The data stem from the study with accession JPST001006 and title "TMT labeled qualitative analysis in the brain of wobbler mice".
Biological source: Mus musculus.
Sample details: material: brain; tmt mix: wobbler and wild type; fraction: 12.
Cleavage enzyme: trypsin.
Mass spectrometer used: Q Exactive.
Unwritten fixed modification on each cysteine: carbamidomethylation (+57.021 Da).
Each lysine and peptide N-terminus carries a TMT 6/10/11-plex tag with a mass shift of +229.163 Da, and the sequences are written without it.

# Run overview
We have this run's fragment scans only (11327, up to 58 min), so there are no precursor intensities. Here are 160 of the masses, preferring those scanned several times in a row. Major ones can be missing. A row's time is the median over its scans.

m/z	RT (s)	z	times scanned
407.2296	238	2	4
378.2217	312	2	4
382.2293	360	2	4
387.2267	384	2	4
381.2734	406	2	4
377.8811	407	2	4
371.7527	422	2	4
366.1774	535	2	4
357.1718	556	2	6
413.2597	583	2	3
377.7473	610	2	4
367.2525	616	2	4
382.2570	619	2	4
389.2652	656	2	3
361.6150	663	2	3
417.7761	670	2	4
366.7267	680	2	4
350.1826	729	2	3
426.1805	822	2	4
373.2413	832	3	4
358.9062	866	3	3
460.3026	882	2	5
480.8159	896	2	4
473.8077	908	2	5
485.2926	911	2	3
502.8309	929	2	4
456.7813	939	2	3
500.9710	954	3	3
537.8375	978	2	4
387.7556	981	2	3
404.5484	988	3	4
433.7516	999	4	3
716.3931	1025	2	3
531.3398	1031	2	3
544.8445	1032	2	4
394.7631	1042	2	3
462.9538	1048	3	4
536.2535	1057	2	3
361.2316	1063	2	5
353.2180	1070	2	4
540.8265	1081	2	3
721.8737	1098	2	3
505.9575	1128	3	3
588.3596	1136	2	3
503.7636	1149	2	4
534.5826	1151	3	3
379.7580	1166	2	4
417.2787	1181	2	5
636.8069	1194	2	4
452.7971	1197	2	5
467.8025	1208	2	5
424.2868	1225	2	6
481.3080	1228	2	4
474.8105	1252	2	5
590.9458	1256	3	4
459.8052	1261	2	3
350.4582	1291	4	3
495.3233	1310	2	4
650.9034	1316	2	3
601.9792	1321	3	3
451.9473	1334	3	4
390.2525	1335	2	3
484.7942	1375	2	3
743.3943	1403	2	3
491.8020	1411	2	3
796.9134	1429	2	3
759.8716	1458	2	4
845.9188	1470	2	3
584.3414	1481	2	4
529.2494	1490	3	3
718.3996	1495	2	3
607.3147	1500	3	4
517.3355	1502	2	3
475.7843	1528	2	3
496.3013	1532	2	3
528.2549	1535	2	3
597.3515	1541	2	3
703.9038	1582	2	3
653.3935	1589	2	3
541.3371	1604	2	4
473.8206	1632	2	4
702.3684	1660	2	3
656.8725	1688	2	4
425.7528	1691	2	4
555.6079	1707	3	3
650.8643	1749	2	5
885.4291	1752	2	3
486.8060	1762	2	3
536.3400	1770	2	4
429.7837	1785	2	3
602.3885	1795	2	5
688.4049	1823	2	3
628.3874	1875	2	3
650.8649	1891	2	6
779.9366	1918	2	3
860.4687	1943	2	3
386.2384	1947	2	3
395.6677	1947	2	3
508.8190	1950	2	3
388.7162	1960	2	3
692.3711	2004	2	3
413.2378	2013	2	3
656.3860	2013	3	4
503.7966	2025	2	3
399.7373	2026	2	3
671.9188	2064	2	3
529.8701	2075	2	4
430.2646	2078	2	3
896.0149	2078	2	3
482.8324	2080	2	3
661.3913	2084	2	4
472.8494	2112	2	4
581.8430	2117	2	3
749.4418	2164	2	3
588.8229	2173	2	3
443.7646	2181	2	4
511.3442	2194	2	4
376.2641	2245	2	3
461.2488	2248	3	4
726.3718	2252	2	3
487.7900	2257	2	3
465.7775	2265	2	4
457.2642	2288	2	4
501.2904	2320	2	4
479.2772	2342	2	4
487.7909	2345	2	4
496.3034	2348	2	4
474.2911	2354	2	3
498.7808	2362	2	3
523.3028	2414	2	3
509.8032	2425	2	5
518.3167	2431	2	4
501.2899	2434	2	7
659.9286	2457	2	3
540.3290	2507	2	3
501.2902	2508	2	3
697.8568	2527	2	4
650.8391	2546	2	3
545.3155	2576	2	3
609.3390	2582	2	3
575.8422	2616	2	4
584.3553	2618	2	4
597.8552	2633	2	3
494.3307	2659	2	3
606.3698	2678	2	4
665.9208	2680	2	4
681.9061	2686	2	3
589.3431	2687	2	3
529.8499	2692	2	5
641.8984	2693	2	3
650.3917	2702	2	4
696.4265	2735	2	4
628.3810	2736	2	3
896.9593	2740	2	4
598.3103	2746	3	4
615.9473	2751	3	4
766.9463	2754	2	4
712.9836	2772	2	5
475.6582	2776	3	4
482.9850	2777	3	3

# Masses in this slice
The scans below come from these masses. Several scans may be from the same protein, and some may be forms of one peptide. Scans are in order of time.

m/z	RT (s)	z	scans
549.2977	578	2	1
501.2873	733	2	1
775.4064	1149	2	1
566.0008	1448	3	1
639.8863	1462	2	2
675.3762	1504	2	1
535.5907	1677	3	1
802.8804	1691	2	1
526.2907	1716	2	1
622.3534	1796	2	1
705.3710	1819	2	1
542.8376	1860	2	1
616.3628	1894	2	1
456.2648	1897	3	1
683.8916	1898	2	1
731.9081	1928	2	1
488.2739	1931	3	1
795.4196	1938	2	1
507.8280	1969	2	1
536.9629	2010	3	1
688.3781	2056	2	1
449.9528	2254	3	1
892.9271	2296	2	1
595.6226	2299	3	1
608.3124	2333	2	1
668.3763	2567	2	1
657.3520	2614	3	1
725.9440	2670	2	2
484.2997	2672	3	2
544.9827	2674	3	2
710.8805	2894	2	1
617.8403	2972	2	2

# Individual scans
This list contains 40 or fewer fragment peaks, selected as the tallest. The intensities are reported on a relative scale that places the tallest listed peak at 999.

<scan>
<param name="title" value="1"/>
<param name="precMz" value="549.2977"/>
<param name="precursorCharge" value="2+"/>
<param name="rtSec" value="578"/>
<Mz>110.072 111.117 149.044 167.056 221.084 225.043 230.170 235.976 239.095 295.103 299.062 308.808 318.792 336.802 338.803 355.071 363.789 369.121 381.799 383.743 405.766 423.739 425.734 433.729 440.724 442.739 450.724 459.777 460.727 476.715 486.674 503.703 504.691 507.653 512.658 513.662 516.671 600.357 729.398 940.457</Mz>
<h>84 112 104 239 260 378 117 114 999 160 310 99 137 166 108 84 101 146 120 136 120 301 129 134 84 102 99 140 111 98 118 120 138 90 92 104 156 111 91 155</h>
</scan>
Match: QIEEHGR
Match confidence: 85%
Next best: none
Source protein: G protein-regulated inducer of neurite outgrowth 1 (Gprin1, Q3UNH4)
Peak labels:
600.357: b3 +QIE
729.398: b4 +E
433.729: b5²⁺ +H
110.072: imm. H
230.170: whole tag

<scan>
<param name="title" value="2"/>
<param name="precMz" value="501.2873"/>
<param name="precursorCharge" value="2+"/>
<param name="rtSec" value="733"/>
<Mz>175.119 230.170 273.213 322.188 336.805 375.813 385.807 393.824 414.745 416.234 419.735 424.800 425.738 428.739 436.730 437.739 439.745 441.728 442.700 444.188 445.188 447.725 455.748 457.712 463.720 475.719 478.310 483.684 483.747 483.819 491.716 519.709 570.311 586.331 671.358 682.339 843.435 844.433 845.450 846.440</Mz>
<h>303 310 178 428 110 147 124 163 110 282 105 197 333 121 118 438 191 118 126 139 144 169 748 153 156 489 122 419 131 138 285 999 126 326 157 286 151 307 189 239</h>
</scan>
Match: GEPGTVGR
Match confidence: 90%
Next best: none
Source protein: G protein-regulated inducer of neurite outgrowth 1 (Gprin1, Q3UNH4)
Peak labels:
175.119: y1 +R
586.331: y6
416.234: b2 +GE
570.311: b4 +PG
671.358: b5 +T
230.170: whole tag

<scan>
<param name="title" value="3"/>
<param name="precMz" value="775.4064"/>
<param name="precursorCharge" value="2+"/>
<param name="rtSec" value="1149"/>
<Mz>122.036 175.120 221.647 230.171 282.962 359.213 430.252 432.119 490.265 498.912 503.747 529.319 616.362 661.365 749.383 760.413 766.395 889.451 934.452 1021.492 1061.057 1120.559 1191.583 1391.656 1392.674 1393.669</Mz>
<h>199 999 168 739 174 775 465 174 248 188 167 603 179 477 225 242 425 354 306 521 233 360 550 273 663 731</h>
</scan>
Match: EAVSSGEGGSVSVR
Match confidence: 99%
Next best: none
Source protein: G protein-regulated inducer of neurite outgrowth 1 (Gprin1, Q3UNH4)
Peak labels:
175.120: y1 +R
661.365: y7
934.452: y10 +SGE
1021.492: y11 +S
1120.559: y12 +V
1191.583: y13 +A
359.213: b1 +E
430.252: b2 +A
529.319: b3 +V
616.362: b4 +S
760.413: b6 +SG
889.451: b7 +E
766.395: p-H2O²⁺
230.171: whole tag

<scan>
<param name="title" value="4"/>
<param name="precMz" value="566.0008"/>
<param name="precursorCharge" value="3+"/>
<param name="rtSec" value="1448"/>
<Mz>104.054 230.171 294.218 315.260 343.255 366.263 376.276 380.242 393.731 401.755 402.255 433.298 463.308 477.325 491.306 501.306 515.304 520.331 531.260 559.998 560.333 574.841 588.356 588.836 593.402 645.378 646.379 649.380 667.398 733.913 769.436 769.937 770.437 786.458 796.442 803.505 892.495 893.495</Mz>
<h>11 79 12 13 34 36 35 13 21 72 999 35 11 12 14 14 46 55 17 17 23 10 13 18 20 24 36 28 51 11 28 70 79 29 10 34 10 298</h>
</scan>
Match: KTDPEFSGK
Match confidence: 99%
Next best: none
Source protein: G protein-regulated inducer of neurite outgrowth 1 (Gprin1, Q3UNH4)
Peak labels:
376.276: y1 +K
433.298: y2 +G
520.331: y3 +S
667.398: y4 +F
796.442: y5 +E
893.495: y6 +P
294.218: b1²⁺ +K
803.505: b3 +TD
402.255: b3²⁺
515.304: b5²⁺ +PE
588.836: b6²⁺ +F
559.998: p-H2O³⁺
230.171: whole tag
560.333: p-H2O³⁺ isotope

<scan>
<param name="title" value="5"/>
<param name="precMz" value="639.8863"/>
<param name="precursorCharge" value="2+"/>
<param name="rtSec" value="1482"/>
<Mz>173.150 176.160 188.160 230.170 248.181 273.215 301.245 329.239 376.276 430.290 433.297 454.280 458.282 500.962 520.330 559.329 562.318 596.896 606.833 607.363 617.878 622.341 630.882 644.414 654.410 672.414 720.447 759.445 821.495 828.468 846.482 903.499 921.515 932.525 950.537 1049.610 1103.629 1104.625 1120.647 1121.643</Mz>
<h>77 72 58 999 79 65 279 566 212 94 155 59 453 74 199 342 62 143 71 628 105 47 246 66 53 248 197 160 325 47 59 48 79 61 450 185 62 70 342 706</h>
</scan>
Match: VETISSGK
Match confidence: 99%
Next best: none
Source protein: G protein-regulated inducer of neurite outgrowth 1 (Gprin1, Q3UNH4)
Peak labels:
376.276: y1 +K
433.297: y2 +G
520.330: y3 +S
607.363: y4 +S
720.447: y5 +I
821.495: y6 +T
950.537: y7 +E
329.239: b1 +V
458.282: b2 +E
559.329: b3 +T
672.414: b4 +I
759.445: b5 +S
846.482: b6 +S
903.499: b7 +G
932.525: y7-H2O
828.468: b6-H2O
301.245: a1
430.290: a2
630.882: p-H2O²⁺
230.170: whole tag

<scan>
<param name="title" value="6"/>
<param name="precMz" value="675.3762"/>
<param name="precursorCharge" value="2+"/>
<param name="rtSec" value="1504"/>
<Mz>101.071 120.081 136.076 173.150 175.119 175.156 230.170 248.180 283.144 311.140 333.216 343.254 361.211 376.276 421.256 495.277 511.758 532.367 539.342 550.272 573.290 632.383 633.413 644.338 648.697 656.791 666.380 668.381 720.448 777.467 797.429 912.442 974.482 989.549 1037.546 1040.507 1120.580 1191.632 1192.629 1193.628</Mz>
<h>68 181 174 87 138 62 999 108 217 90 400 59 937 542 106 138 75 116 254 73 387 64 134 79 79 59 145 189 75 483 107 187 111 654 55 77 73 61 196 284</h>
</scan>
Match: MPN[+0.9840]GSTGVK
Match confidence: 99%
Next best: none
Source protein: Heat shock 70 kDa protein 4L (Hspa4l, P48722)
Peak labels:
376.276: y1 +K
532.367: y3 +GV
633.413: y4 +T
720.448: y5 +S
777.467: y6 +G
989.549: y8 +PN[+0.9840]
495.277: y8²⁺
361.211: b1 +M
573.290: b3 +PN[+0.9840]
974.482: b8
333.216: a1
666.380: p-H2O²⁺
230.170: whole tag

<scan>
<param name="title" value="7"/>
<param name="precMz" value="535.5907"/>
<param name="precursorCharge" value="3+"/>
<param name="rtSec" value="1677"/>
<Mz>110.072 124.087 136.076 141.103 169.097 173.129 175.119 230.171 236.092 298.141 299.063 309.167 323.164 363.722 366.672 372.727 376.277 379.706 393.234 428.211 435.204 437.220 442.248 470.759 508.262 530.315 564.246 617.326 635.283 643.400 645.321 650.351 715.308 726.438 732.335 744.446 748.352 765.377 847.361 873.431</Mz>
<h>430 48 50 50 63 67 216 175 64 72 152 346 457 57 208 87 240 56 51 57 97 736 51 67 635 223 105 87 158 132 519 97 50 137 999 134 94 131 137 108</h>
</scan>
Match: YDHLDPAEMER
Match confidence: 99%
Next best: none
Source protein: Heat shock 70 kDa protein 4L (Hspa4l, P48722)
Peak labels:
175.119: y1 +R
435.204: y3 +ME
564.246: y4 +E
635.283: y5 +A
732.335: y6 +P
366.672: y6²⁺
847.361: y7 +D
393.234: b1 +Y
508.262: b2 +D
645.321: b3 +H
323.164: b3²⁺
379.706: b4²⁺ +L
873.431: b5 +D
437.220: b5²⁺
715.308: y6-NH3
428.211: b5-H2O²⁺
617.326: a3
141.103: internal PA-CO
169.097: internal PA
298.141: internal PAE
110.072: imm. H
136.076: imm. Y
230.171: whole tag

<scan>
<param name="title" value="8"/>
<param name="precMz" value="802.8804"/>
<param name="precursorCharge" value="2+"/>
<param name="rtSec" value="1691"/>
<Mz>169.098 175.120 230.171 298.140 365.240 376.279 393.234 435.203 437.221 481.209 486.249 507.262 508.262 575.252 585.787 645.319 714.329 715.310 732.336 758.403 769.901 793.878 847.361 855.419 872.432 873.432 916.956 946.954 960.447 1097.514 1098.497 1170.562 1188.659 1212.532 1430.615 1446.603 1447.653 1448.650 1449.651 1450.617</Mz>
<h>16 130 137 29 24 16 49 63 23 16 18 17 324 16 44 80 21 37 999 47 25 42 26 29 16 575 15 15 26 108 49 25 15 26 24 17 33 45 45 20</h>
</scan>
The same neutral mass as scan 7, in a different charge state and at about the same time. The peaks in common include that scan's b2, b3, b5, b5²⁺, y1, y3, y6 and y7.
Match: YDHLDPAEMER
Match confidence: 99%
Next best: none
Source protein: Heat shock 70 kDa protein 4L (Hspa4l, P48722)
Peak labels:
175.120: y1 +R
435.203: y3 +ME
732.336: y6 +PAE
847.361: y7 +D
960.447: y8 +L
1097.514: y9 +H
1212.532: y10 +D
393.234: b1 +Y
508.262: b2 +D
645.319: b3 +H
758.403: b4 +L
873.432: b5 +D
437.221: b5²⁺
1170.562: b8 +PAE
585.787: b8²⁺
714.329: y6-H2O
715.310: y6-NH3
855.419: b5-H2O
365.240: a1
793.878: p-H2O²⁺
169.098: internal PA
298.140: internal PAE
481.209: internal DHLD
230.171: whole tag

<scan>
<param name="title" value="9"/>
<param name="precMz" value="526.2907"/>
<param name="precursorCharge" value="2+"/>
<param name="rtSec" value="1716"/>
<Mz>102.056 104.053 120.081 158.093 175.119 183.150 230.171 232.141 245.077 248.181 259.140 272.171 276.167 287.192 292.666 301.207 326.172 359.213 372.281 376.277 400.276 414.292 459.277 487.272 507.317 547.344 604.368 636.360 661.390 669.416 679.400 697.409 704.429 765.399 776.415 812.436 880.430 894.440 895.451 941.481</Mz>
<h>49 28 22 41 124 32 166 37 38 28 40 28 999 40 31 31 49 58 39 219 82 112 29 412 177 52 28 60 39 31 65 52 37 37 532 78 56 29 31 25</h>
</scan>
Match: GIQM[+15.9949]TTR
Match confidence: 30%
Next best: NLGFDTR (10%)
The evidence is split between these peptides.
Source protein: Meiotic recombination protein DMC1/LIM15 homolog (Dmc1, Q61880), if the peptide is right
Peak labels, taking the likeliest candidate:
175.119: y1 +R
276.167: y2 +T
765.399: y6
287.192: b1 +G
400.276: b2 +I
776.415: b5 +QM[+15.9949]T
158.093: y1-NH3
259.140: y2-NH3
372.281: a2
104.053: imm. M
230.171: whole tag
Likely co-fragmented peptide: EQPLDEEMK [z=3] - y1 376.277, b2 487.272, y2 507.317, y3 636.360, b4 697.409, b5 812.436, y5 880.430, b6 941.481

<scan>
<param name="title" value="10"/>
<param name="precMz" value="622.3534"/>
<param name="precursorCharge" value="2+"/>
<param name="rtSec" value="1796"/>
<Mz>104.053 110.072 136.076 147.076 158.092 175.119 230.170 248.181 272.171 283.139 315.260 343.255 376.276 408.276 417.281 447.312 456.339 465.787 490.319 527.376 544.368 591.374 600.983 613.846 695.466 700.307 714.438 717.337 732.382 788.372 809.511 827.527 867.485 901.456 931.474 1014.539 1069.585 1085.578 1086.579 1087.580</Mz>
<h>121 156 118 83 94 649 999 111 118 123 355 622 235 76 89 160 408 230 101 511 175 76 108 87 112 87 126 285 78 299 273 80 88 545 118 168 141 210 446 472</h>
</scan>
Match: IIAPANMER
Match confidence: 99%
Next best: none
Source protein: Abl interactor 1 (Abi1, Q8CBW3)
Peak labels:
175.119: y1 +R
717.337: y6
788.372: y7 +A
901.456: y8 +I
343.255: b1 +I
456.339: b2 +I
527.376: b3 +A
695.466: b5 +PA
809.511: b6 +N
1069.585: b8 +ME
158.092: y1-NH3
700.307: y6-NH3
315.260: a1
613.846: p-NH3²⁺
283.139: internal PAN
104.053: imm. M
230.170: whole tag

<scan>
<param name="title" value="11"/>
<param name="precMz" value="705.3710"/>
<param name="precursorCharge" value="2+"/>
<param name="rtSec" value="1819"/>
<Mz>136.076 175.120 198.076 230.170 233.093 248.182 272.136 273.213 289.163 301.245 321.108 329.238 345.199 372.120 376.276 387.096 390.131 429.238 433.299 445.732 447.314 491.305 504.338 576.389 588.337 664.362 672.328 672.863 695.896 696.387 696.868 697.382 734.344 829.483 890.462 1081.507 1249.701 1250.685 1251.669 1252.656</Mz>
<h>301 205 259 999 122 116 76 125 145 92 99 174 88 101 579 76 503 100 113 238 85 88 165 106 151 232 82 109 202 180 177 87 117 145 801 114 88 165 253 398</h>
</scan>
Match: VMQLQYENR
Match confidence: 99%
Next best: none
Source protein: Microtubule cross-linking factor 3 (Mtcl3, Q6NZL0)
Peak labels:
175.120: y1 +R
289.163: y2 +N
1081.507: y8
329.238: b1 +V
588.337: b3 +MQ
829.483: b5 +LQ
272.136: y2-NH3
301.245: a1
696.868: p-NH3²⁺
136.076: imm. Y
230.170: whole tag

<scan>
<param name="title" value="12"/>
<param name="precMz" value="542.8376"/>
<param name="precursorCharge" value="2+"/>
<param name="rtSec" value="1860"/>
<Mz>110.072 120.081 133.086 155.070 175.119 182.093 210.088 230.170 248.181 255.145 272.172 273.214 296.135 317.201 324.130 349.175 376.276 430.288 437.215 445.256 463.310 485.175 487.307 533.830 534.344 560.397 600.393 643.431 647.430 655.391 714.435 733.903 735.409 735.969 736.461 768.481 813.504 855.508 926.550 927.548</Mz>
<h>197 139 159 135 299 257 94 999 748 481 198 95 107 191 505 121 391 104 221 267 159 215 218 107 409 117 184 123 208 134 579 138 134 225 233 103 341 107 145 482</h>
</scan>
Match: SLGINVPR
Match confidence: 99%
Next best: none
Source protein: UTP--glucose-1-phosphate uridylyltransferase (Ugp2, Q91ZJ5)
Peak labels:
175.119: y1 +R
272.172: y2 +P
655.391: y6
768.481: y7 +L
317.201: b1 +S
430.288: b2 +L
487.307: b3 +G
600.393: b4 +I
714.435: b5 +N
813.504: b6 +V
255.145: y2-NH3
533.830: p-H2O²⁺
230.170: whole tag

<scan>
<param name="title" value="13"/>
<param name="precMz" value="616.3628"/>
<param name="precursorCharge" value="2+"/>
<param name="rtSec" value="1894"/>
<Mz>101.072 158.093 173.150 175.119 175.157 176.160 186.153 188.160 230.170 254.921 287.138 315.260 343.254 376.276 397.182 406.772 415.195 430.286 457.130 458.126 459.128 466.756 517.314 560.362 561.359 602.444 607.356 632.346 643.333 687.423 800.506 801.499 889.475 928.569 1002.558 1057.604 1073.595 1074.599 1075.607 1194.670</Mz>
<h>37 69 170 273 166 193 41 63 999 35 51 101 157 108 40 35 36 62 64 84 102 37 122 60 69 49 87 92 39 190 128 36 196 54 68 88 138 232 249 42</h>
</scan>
Match: LSSIGIQER
Match confidence: 99%
Next best: none
Source protein: Isoform 2 of Disks large-associated protein 4 (Dlgap4, B1AZP2-2)
Peak labels:
175.119: y1 +R
889.475: y8
343.254: b1 +L
430.286: b2 +S
517.314: b3 +S
687.423: b5 +IG
800.506: b6 +I
928.569: b7 +Q
1057.604: b8 +E
158.093: y1-NH3
287.138: y2-NH3
415.195: y3-NH3
315.260: a1
607.356: p-H2O²⁺
101.072: imm. Q
230.170: whole tag

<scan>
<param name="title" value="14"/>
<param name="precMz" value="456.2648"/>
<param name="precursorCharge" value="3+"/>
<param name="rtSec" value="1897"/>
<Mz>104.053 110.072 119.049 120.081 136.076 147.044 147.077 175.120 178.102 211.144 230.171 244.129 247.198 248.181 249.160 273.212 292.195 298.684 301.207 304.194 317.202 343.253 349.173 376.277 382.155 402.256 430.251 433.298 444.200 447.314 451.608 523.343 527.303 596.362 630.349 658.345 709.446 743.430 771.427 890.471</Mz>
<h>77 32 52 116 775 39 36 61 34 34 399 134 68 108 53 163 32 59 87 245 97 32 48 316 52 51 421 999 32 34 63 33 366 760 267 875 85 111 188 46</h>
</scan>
Match: AEPMIYGK
Match confidence: 99%
Next best: none
Source protein: G protein-regulated inducer of neurite outgrowth 1 (Gprin1, Q3UNH4)
Peak labels:
376.277: y1 +K
433.298: y2 +G
596.362: y3 +Y
298.684: y3²⁺
709.446: y4 +I
301.207: b1 +A
430.251: b2 +E
527.303: b3 +P
658.345: b4 +M
771.427: b5 +I
273.212: a1
402.256: a2
630.349: a4
743.430: a5
104.053: imm. M
136.076: imm. Y
230.171: whole tag

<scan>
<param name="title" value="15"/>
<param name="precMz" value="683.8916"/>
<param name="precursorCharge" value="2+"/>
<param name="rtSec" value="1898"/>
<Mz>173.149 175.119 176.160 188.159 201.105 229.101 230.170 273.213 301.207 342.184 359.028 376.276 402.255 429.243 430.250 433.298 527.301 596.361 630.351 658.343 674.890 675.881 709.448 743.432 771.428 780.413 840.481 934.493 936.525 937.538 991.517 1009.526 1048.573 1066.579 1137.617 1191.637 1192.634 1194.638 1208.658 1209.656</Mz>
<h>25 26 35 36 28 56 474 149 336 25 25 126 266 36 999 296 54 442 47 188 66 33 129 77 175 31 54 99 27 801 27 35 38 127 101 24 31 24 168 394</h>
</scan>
The same neutral mass as scan 14, at another charge and at about the same time. Shared peaks include scan 14's b2, b3, b4, b5, y1, y2, y3 and y4.
Match: AEPMIYGK
Match confidence: 99%
Next best: none
Source protein: G protein-regulated inducer of neurite outgrowth 1 (Gprin1, Q3UNH4)
Peak labels:
376.276: y1 +K
433.298: y2 +G
596.361: y3 +Y
709.448: y4 +I
840.481: y5 +M
937.538: y6 +P
1066.579: y7 +E
301.207: b1 +A
430.250: b2 +E
527.301: b3 +P
658.343: b4 +M
771.428: b5 +I
934.493: b6 +Y
991.517: b7 +G
1048.573: y7-H2O
273.213: a1
402.255: a2
630.351: a4
743.432: a5
674.890: p-H2O²⁺
201.105: internal PM-CO
229.101: internal PM
342.184: internal PMI
230.170: whole tag

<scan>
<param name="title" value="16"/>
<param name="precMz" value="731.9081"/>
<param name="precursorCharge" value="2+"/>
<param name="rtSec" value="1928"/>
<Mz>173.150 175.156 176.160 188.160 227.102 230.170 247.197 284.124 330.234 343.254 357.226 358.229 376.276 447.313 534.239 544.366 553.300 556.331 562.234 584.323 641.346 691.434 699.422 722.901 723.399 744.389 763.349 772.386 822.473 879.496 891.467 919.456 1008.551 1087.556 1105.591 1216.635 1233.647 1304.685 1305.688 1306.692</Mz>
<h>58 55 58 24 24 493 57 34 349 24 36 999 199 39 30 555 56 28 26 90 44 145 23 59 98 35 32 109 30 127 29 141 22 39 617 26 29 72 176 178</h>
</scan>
Match: QPEGMFPAK
Match confidence: 99%
Next best: none
Source protein: G protein-regulated inducer of neurite outgrowth 1 (Gprin1, Q3UNH4)
Peak labels:
376.276: y1 +K
447.313: y2 +A
544.366: y3 +P
691.434: y4 +F
822.473: y5 +M
879.496: y6 +G
1105.591: y8 +PE
553.300: y8²⁺
358.229: b1 +Q
584.323: b3 +PE
641.346: b4 +G
772.386: b5 +M
919.456: b6 +F
330.234: a1
556.331: a3
744.389: a5
722.901: p-H2O²⁺
723.399: p-NH3²⁺
227.102: internal PE
284.124: internal PEG
562.234: internal PEGMF
230.170: whole tag

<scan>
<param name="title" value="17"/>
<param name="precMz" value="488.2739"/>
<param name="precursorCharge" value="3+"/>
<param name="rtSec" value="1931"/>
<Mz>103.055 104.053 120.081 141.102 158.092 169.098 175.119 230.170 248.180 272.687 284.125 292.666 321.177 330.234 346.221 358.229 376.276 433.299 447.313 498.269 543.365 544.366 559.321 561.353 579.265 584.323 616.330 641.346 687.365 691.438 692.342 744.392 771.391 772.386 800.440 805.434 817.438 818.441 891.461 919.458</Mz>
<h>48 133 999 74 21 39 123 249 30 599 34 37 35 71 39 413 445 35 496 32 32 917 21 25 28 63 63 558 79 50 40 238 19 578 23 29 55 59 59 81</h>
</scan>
Same neutral mass as scan 16, in a different charge state and at about the same time. The peaks in common include that scan's b3, b4, b5, b6, y1, y2, y3 and y4.
Match: QPEGMFPAK
Match confidence: 99%
Next best: none
Source protein: G protein-regulated inducer of neurite outgrowth 1 (Gprin1, Q3UNH4)
Peak labels:
376.276: y1 +K
447.313: y2 +A
544.366: y3 +P
272.687: y3²⁺
691.438: y4 +F
346.221: y4²⁺
358.229: b1 +Q
584.323: b3 +PE
641.346: b4 +G
772.386: b5 +M
919.458: b6 +F
330.234: a1
744.392: a5
891.461: a6
141.102: internal PA-CO
169.098: internal PA
284.125: internal PEG
104.053: imm. M
120.081: imm. F
230.170: whole tag

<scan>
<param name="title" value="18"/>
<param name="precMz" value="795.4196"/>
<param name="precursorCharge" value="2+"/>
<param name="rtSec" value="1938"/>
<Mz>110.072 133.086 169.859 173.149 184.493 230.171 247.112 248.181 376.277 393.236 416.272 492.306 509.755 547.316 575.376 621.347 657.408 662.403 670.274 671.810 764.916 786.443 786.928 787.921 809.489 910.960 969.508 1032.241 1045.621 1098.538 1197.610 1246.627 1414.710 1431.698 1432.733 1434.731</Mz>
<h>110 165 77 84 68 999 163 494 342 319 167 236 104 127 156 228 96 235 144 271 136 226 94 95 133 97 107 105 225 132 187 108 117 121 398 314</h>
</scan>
Match: YVECFSAQK
Match confidence: 99%
Next best: none
Source protein: Receptor-type tyrosine-protein phosphatase gamma (Ptprg, Q05909)
Peak labels:
376.277: y1 +K
575.376: y3 +AQ
662.403: y4 +S
969.508: y6 +CF
1098.538: y7 +E
1197.610: y8 +V
393.236: b1 +Y
492.306: b2 +V
621.347: b3 +E
230.171: whole tag

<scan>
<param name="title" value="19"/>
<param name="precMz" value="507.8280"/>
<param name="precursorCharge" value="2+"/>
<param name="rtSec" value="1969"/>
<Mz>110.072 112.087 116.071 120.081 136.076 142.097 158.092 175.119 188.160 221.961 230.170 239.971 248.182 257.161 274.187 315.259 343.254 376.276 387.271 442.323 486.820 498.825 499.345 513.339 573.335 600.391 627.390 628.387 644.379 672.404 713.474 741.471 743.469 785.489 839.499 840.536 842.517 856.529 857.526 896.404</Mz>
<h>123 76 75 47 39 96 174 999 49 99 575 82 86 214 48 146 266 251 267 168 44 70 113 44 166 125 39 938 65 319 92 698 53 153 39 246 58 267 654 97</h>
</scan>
Match: LVGEIVR
Match confidence: 85%
Next best: IVGEIVR (15%)
The I/L forms fit the peaks equally well.
Source protein: Nucleoside diphosphate kinase 3 (Nme3, Q9WV85) (or a close relative)
Peak labels, taking the likeliest candidate:
175.119: y1 +R
274.187: y2 +V
387.271: y3 +I
573.335: y5 +GE
672.404: y6 +V
343.254: b1 +L
442.323: b2 +V
499.345: b3 +G
628.387: b4 +E
741.471: b5 +I
840.536: b6 +V
158.092: y1-NH3
257.161: y2-NH3
315.259: a1
600.391: a4
713.474: a5
498.825: p-H2O²⁺
112.087: imm. R-NH3
230.170: whole tag

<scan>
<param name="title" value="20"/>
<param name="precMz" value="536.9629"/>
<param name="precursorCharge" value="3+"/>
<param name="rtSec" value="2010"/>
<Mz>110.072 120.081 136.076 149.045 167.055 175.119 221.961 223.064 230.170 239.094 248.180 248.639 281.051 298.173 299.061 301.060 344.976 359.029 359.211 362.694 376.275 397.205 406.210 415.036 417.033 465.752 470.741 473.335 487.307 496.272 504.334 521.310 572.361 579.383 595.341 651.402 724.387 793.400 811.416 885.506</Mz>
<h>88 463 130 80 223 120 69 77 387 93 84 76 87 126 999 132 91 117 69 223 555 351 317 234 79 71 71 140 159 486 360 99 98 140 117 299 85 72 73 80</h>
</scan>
Match: EHVESFFQK
Match confidence: 99%
Next best: none
Source protein: A-type potassium channel modulatory protein KCNIP2 (Kcnip2, Q9JJ69)
Peak labels:
376.275: y1 +K
504.334: y2 +Q
651.402: y3 +F
885.506: y5 +SF
359.211: b1 +E
496.272: b2 +H
248.639: b2²⁺
595.341: b3 +V
298.173: b3²⁺
724.387: b4 +E
362.694: b4²⁺
811.416: b5 +S
406.210: b5²⁺
487.307: y2-NH3
793.400: b5-H2O
397.205: b5-H2O²⁺
470.741: b6-H2O²⁺
110.072: imm. H
120.081: imm. F
230.170: whole tag

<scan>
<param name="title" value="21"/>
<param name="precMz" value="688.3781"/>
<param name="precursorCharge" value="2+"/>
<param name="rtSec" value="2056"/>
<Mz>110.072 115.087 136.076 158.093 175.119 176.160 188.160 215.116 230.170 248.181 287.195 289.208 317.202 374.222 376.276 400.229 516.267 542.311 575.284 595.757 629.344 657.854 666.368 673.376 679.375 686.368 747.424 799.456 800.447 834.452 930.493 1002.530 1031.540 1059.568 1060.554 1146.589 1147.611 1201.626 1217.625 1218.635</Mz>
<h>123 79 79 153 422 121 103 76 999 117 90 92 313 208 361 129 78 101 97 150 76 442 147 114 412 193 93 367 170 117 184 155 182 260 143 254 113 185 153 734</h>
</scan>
Match: SGPASGLMTLGR
Match confidence: 99%
Next best: none
Source protein: Isoform 2 of Disks large-associated protein 4 (Dlgap4, B1AZP2-2) (or a close relative)
Peak labels:
175.119: y1 +R
747.424: y7
834.452: y8 +S
1002.530: y10 +PA
1059.568: y11 +G
317.202: b1 +S
374.222: b2 +G
542.311: b4 +PA
629.344: b5 +S
686.368: b6 +G
799.456: b7 +L
930.493: b8 +M
1031.540: b9 +T
1201.626: b11 +LG
158.093: y1-NH3
215.116: y2-NH3
673.376: y6-NH3
289.208: a1
679.375: p-H2O²⁺
230.170: whole tag

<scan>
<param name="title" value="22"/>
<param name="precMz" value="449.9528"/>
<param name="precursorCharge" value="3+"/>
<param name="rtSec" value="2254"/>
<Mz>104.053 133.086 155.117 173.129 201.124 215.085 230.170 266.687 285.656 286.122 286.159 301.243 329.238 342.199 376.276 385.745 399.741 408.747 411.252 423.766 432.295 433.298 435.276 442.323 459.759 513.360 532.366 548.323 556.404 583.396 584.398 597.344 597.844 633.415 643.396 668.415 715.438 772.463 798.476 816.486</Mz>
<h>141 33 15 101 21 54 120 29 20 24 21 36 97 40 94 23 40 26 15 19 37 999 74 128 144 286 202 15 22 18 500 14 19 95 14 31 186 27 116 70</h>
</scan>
Match: VIAAMTVGK
Match confidence: 99%
Next best: none
Source protein: AP-2 complex subunit beta (Ap2b1, Q9DBG3)
Peak labels:
376.276: y1 +K
433.298: y2 +G
532.366: y3 +V
266.687: y3²⁺
633.415: y4 +T
329.238: b1 +V
442.323: b2 +I
513.360: b3 +A
584.398: b4 +A
715.438: b5 +M
816.486: b6 +T
798.476: b6-H2O
301.243: a1
556.404: a4
173.129: internal TV-CO
201.124: internal TV
104.053: imm. M
230.170: whole tag

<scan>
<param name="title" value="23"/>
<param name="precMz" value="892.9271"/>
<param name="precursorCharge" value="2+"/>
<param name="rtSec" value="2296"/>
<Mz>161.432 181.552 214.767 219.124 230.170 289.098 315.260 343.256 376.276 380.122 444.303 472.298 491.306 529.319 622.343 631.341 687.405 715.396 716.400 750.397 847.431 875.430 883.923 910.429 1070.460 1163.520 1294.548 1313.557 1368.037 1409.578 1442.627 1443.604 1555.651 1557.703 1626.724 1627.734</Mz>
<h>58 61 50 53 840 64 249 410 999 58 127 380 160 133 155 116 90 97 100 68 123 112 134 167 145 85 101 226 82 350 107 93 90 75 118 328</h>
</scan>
Match: LEGWCCQMDK
Match confidence: 99%
Next best: none
Source protein: Isoform 2 of Disks large-associated protein 4 (Dlgap4, B1AZP2-2) (or a close relative)
Peak labels:
376.276: y1 +K
491.306: y2 +D
622.343: y3 +M
750.397: y4 +Q
910.429: y5 +C
1070.460: y6 +C
1313.557: y8 +GW
1442.627: y9 +E
343.256: b1 +L
472.298: b2 +E
529.319: b3 +G
715.396: b4 +W
875.430: b5 +C
1163.520: b7 +CQ
1294.548: b8 +M
1409.578: b9 +D
315.260: a1
444.303: a2
687.405: a4
847.431: a5
883.923: p-H2O²⁺
289.098: internal CQ
230.170: whole tag

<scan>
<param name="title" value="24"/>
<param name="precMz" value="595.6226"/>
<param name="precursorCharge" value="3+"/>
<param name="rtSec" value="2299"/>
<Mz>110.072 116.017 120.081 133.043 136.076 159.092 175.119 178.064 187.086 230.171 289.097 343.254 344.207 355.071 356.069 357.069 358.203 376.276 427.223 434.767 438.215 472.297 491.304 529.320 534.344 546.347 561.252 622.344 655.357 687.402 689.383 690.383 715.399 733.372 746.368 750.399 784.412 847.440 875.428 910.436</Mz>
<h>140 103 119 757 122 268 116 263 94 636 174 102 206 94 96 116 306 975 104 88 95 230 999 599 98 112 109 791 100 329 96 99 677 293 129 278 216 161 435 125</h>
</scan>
Same neutral mass as scan 23, in a different charge state and at about the same time. Recurring here: scan 23's b3, b4, b5, y1, y2, y3, y4 and y5.
Match: LEGWCCQMDK
Match confidence: 99%
Next best: none
Source protein: Isoform 2 of Disks large-associated protein 4 (Dlgap4, B1AZP2-2) (or a close relative)
Peak labels:
376.276: y1 +K
491.304: y2 +D
622.344: y3 +M
750.399: y4 +Q
910.436: y5 +C
343.254: b1 +L
472.297: b2 +E
529.320: b3 +G
715.399: b4 +W
875.428: b5 +C
733.372: y4-NH3
687.402: a4
847.440: a5
289.097: internal CQ
133.043: imm. C(cam)
159.092: imm. W
230.171: whole tag

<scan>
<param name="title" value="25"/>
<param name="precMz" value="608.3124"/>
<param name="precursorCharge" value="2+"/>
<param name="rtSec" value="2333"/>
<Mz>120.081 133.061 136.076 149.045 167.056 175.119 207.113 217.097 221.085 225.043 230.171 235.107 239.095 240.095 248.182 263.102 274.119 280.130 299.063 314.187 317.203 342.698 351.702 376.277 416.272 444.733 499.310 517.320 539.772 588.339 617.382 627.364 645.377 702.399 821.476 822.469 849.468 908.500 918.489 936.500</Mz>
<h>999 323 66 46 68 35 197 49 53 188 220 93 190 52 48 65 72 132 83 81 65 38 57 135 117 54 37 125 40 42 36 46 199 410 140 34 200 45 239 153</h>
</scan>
Match: SVTQGFSFN
Match confidence: 99%
Next best: none
Source protein: Septin-8 (Septin8, Q8CHH9)
Peak labels:
133.061: y1 +N
280.130: y2 +F
317.203: b1 +S
416.272: b2 +V
517.320: b3 +T
645.377: b4 +Q
702.399: b5 +G
849.468: b6 +F
936.500: b7 +S
263.102: y2-NH3
499.310: b3-H2O
627.364: b4-H2O
918.489: b7-H2O
617.382: a4
821.476: a6
908.500: a7
207.113: internal FS-CO
217.097: internal FS-H2O
235.107: internal FS
120.081: imm. F
230.171: whole tag

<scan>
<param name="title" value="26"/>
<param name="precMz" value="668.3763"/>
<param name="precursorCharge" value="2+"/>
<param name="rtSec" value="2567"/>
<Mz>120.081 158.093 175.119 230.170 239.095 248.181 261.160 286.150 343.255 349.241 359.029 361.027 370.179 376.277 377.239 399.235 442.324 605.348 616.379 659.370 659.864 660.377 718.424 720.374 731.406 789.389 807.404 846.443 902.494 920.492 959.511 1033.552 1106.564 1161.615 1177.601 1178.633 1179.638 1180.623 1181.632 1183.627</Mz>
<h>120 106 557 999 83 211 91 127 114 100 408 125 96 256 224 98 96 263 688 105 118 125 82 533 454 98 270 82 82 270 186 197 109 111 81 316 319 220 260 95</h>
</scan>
Match: FLDDSILQR
Match confidence: 99%
Next best: none
Source protein: Sacsin (Sacs, Q9JLC8)
Peak labels:
175.119: y1 +R
616.379: y5
731.406: y6 +D
846.443: y7 +D
959.511: y8 +L
377.239: b1 +F
605.348: b3 +LD
720.374: b4 +D
807.404: b5 +S
920.492: b6 +I
158.093: y1-NH3
286.150: y2-NH3
399.235: y3-NH3
789.389: b5-H2O
902.494: b6-H2O
349.241: a1
659.370: p-H2O²⁺
659.864: p-NH3²⁺
120.081: imm. F
230.170: whole tag

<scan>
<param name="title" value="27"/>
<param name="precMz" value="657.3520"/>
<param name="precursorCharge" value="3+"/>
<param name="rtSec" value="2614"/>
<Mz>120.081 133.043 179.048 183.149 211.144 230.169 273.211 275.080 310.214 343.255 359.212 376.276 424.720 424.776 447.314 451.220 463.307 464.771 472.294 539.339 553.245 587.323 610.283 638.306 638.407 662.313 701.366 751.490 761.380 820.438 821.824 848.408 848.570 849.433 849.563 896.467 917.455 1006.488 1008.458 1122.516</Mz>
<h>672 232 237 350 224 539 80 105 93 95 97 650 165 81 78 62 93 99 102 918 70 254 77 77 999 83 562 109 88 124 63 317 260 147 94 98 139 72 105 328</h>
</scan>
Match: ELDNFCNPIVYK
Match confidence: 99%
Next best: none
Source protein: Heat shock 70 kDa protein 4L (Hspa4l, P48722)
Peak labels:
376.276: y1 +K
539.339: y2 +Y
638.407: y3 +V
751.490: y4 +I
424.776: y5²⁺ +P
359.212: b1 +E
472.294: b2 +L
587.323: b3 +D
701.366: b4 +N
1008.458: b6 +FC
1122.516: b7 +N
183.149: internal PI-CO
211.144: internal PI
275.080: internal CN
310.214: internal PIV
120.081: imm. F
133.043: imm. C(cam)
230.169: whole tag

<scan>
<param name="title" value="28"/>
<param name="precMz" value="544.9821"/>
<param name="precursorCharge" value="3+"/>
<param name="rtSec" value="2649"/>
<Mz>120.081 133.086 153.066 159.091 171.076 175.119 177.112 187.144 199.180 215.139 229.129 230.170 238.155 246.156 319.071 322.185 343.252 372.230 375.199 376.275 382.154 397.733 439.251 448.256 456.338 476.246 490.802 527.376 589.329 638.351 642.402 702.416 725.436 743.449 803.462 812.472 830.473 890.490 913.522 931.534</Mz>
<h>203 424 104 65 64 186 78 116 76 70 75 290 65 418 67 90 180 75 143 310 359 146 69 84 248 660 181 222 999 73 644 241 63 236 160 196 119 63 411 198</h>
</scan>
Match: LIADTSTIITEAR
Match confidence: 99%
Next best: none
Source protein: Microtubule cross-linking factor 3 (Mtcl3, Q6NZL0)
Peak labels:
175.119: y1 +R
246.156: y2 +A
375.199: y3 +E
476.246: y4 +T
589.329: y5 +I
702.416: y6 +I
803.462: y7 +T
890.490: y8 +S
343.252: b1 +L
456.338: b2 +I
527.376: b3 +A
642.402: b4 +D
743.449: b5 +T
830.473: b6 +S
931.534: b7 +T
229.129: y2-NH3
725.436: b5-H2O
812.472: b6-H2O
913.522: b7-H2O
187.144: internal TI-CO
215.139: internal TI
230.170: whole tag

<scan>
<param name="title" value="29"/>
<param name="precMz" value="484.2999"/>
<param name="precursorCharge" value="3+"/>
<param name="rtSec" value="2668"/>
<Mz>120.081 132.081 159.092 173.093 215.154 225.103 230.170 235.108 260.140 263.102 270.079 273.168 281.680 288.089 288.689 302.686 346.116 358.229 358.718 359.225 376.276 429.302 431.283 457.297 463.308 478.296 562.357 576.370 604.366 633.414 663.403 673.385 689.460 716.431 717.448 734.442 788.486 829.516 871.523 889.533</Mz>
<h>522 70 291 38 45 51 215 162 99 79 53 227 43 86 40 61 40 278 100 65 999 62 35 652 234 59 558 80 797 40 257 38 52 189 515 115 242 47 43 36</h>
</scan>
Match: QVFLATWK
Match confidence: 99%
Next best: none
Source protein: AP-2 complex subunit beta (Ap2b1, Q9DBG3)
Peak labels:
376.276: y1 +K
562.357: y2 +W
281.680: y2²⁺
663.403: y3 +T
734.442: y4 +A
358.229: b1 +Q
457.297: b2 +V
604.366: b3 +F
717.448: b4 +L
788.486: b5 +A
889.533: b6 +T
273.168: y2-NH3²⁺
716.431: y4-H2O
358.718: y4-H2O²⁺
829.516: y5-H2O
871.523: b6-H2O
429.302: a2
576.370: a3
689.460: a4
478.296: p-H2O³⁺
173.093: internal AT
120.081: imm. F
159.092: imm. W
230.170: whole tag

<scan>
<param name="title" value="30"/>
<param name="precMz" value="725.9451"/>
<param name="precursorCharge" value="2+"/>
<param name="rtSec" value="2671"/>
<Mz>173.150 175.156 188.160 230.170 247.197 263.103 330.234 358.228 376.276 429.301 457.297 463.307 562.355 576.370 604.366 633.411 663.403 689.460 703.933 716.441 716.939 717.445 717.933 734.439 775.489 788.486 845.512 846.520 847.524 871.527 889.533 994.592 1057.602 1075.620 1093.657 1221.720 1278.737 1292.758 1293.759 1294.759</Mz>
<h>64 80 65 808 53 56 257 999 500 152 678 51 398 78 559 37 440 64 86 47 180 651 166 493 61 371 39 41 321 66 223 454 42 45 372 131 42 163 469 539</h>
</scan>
Same neutral mass as scan 29, in a different charge state and at about the same time. The peaks in common include scan 29's b3, b4, b5, b6, y1, y2, y3 and y4.
Match: QVFLATWK
Match confidence: 99%
Next best: none
Source protein: AP-2 complex subunit beta (Ap2b1, Q9DBG3)
Peak labels:
376.276: y1 +K
562.355: y2 +W
663.403: y3 +T
734.439: y4 +A
847.524: y5 +L
994.592: y6 +F
1093.657: y7 +V
358.228: b1 +Q
457.297: b2 +V
604.366: b3 +F
717.445: b4 +L
788.486: b5 +A
889.533: b6 +T
1075.620: b7 +W
871.527: b6-H2O
1057.602: b7-H2O
330.234: a1
429.301: a2
576.370: a3
716.939: p-H2O²⁺
230.170: whole tag

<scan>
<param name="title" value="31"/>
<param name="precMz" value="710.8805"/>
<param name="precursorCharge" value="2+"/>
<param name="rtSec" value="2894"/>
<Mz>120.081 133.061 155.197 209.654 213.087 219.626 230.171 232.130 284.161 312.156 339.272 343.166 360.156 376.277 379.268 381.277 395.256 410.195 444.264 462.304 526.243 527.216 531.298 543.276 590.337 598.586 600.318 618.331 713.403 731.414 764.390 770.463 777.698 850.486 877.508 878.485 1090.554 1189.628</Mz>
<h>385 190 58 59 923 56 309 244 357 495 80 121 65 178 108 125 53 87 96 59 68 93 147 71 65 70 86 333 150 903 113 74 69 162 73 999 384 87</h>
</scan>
Match: DVSSLFPDVVN
Match confidence: 99%
Next best: none
Source protein: AP-2 complex subunit beta (Ap2b1, Q9DBG3)
Peak labels:
133.061: y1 +N
232.130: y2 +V
543.276: y5 +PDV
444.264: b2 +DV
531.298: b3 +S
618.331: b4 +S
731.414: b5 +L
878.485: b6 +F
1090.554: b8 +PD
1189.628: b9 +V
526.243: y5-NH3
600.318: b4-H2O
713.403: b5-H2O
590.337: a4
850.486: a6
213.087: internal PD
312.156: internal PDV
360.156: internal FPD
120.081: imm. F
230.171: whole tag

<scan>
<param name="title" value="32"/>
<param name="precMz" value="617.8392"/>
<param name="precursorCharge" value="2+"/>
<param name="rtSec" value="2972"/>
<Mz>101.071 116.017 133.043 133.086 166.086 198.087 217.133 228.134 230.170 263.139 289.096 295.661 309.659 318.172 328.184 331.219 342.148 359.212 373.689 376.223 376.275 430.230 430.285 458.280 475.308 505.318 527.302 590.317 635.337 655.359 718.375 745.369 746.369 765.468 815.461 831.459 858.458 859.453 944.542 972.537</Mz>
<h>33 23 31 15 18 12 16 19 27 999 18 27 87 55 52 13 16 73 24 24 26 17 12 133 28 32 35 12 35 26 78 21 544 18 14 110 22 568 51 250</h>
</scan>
Match: EVCQLLPF
Match confidence: 99%
Next best: none
Source protein: Neurochondrin (Ncdn, Q9Z0E0)
Peak labels:
166.086: y1 +F
263.139: y2 +P
376.223: y3 +L
359.212: b1 +E
458.280: b2 +V
746.369: b4 +CQ
859.453: b5 +L
972.537: b6 +L
331.219: a1
430.285: a2
590.317: a3
718.375: a4
831.459: a5
944.542: a6
289.096: internal CQ
101.071: imm. Q
133.043: imm. C(cam)
230.170: whole tag

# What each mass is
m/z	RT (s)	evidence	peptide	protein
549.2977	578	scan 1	QIEEHGR	Gprin1
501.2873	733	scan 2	GEPGTVGR	Gprin1
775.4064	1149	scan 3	EAVSSGEGGSVSVR	Gprin1
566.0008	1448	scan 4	KTDPEFSGK	Gprin1
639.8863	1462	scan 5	VETISSGK	Gprin1
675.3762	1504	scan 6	MPN[+0.9840]GSTGVK	Hspa4l
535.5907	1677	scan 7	YDHLDPAEMER	Hspa4l
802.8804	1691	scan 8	YDHLDPAEMER	Hspa4l
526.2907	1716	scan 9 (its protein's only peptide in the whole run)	GIQM[+15.9949]TTR (only a guess)	Dmc1, if the peptide is right (rests on one peptide)
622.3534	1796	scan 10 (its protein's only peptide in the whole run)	IIAPANMER	Abi1 (rests on one peptide)
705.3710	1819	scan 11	VMQLQYENR	Mtcl3
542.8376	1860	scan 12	SLGINVPR	Ugp2
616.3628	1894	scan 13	LSSIGIQER	Dlgap4
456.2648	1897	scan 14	AEPMIYGK	Gprin1
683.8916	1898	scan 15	AEPMIYGK	Gprin1
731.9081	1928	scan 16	QPEGMFPAK	Gprin1
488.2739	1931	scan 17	QPEGMFPAK	Gprin1
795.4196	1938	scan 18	YVECFSAQK	Ptprg
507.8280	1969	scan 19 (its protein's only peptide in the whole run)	LVGEIVR	Nme3 (or a close relative) (rests on one peptide)
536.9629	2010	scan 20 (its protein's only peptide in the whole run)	EHVESFFQK	Kcnip2 (rests on one peptide)
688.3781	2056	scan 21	SGPASGLMTLGR	Dlgap4 (or a close relative)
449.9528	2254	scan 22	VIAAMTVGK	Ap2b1
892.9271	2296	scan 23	LEGWCCQMDK	Dlgap4 (or a close relative)
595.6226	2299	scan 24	LEGWCCQMDK	Dlgap4 (or a close relative)
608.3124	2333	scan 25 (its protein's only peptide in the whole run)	SVTQGFSFN	Septin8 (rests on one peptide)
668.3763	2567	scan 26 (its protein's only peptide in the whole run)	FLDDSILQR	Sacs (rests on one peptide)
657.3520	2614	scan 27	ELDNFCNPIVYK	Hspa4l
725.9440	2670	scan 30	QVFLATWK	Ap2b1
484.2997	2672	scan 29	QVFLATWK	Ap2b1
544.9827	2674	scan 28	LIADTSTIITEAR	Mtcl3
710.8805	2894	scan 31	DVSSLFPDVVN	Ap2b1
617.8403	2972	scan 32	EVCQLLPF	Ncdn

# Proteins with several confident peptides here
- Scans 1, 2, 3, 4, 5, 14, 15, 16 and 17: 7 peptides of G protein-regulated inducer of neurite outgrowth 1 (Gprin1, Q3UNH4). These scans cover residues 138-153, 194-201, 246-254, 312-325, 334-342 and 867-873 of its 932 residues.
- Scans 6, 7, 8 and 27: 3 peptides of Heat shock 70 kDa protein 4L (Hspa4l, P48722). These scans cover residues 94-102, 726-736 and 777-788 of its 838 residues.
- Scans 11 and 28: 2 peptides of Microtubule cross-linking factor 3 (Mtcl3, Q6NZL0). These scans cover residues 717-725 and 830-842 of its 945 residues.
- Scans 13, 21, 23 and 24: 3 peptides of Isoform 2 of Disks large-associated protein 4 (Dlgap4, B1AZP2-2). These scans cover residues 220-231, 664-672 and 815-824 of its 989 residues. 2 of the peptides could also come from a close relative.
- Scans 22, 29, 30 and 31: 3 peptides of AP-2 complex subunit beta (Ap2b1, Q9DBG3). These scans cover residues 37-56 and 835-842 of its 937 residues.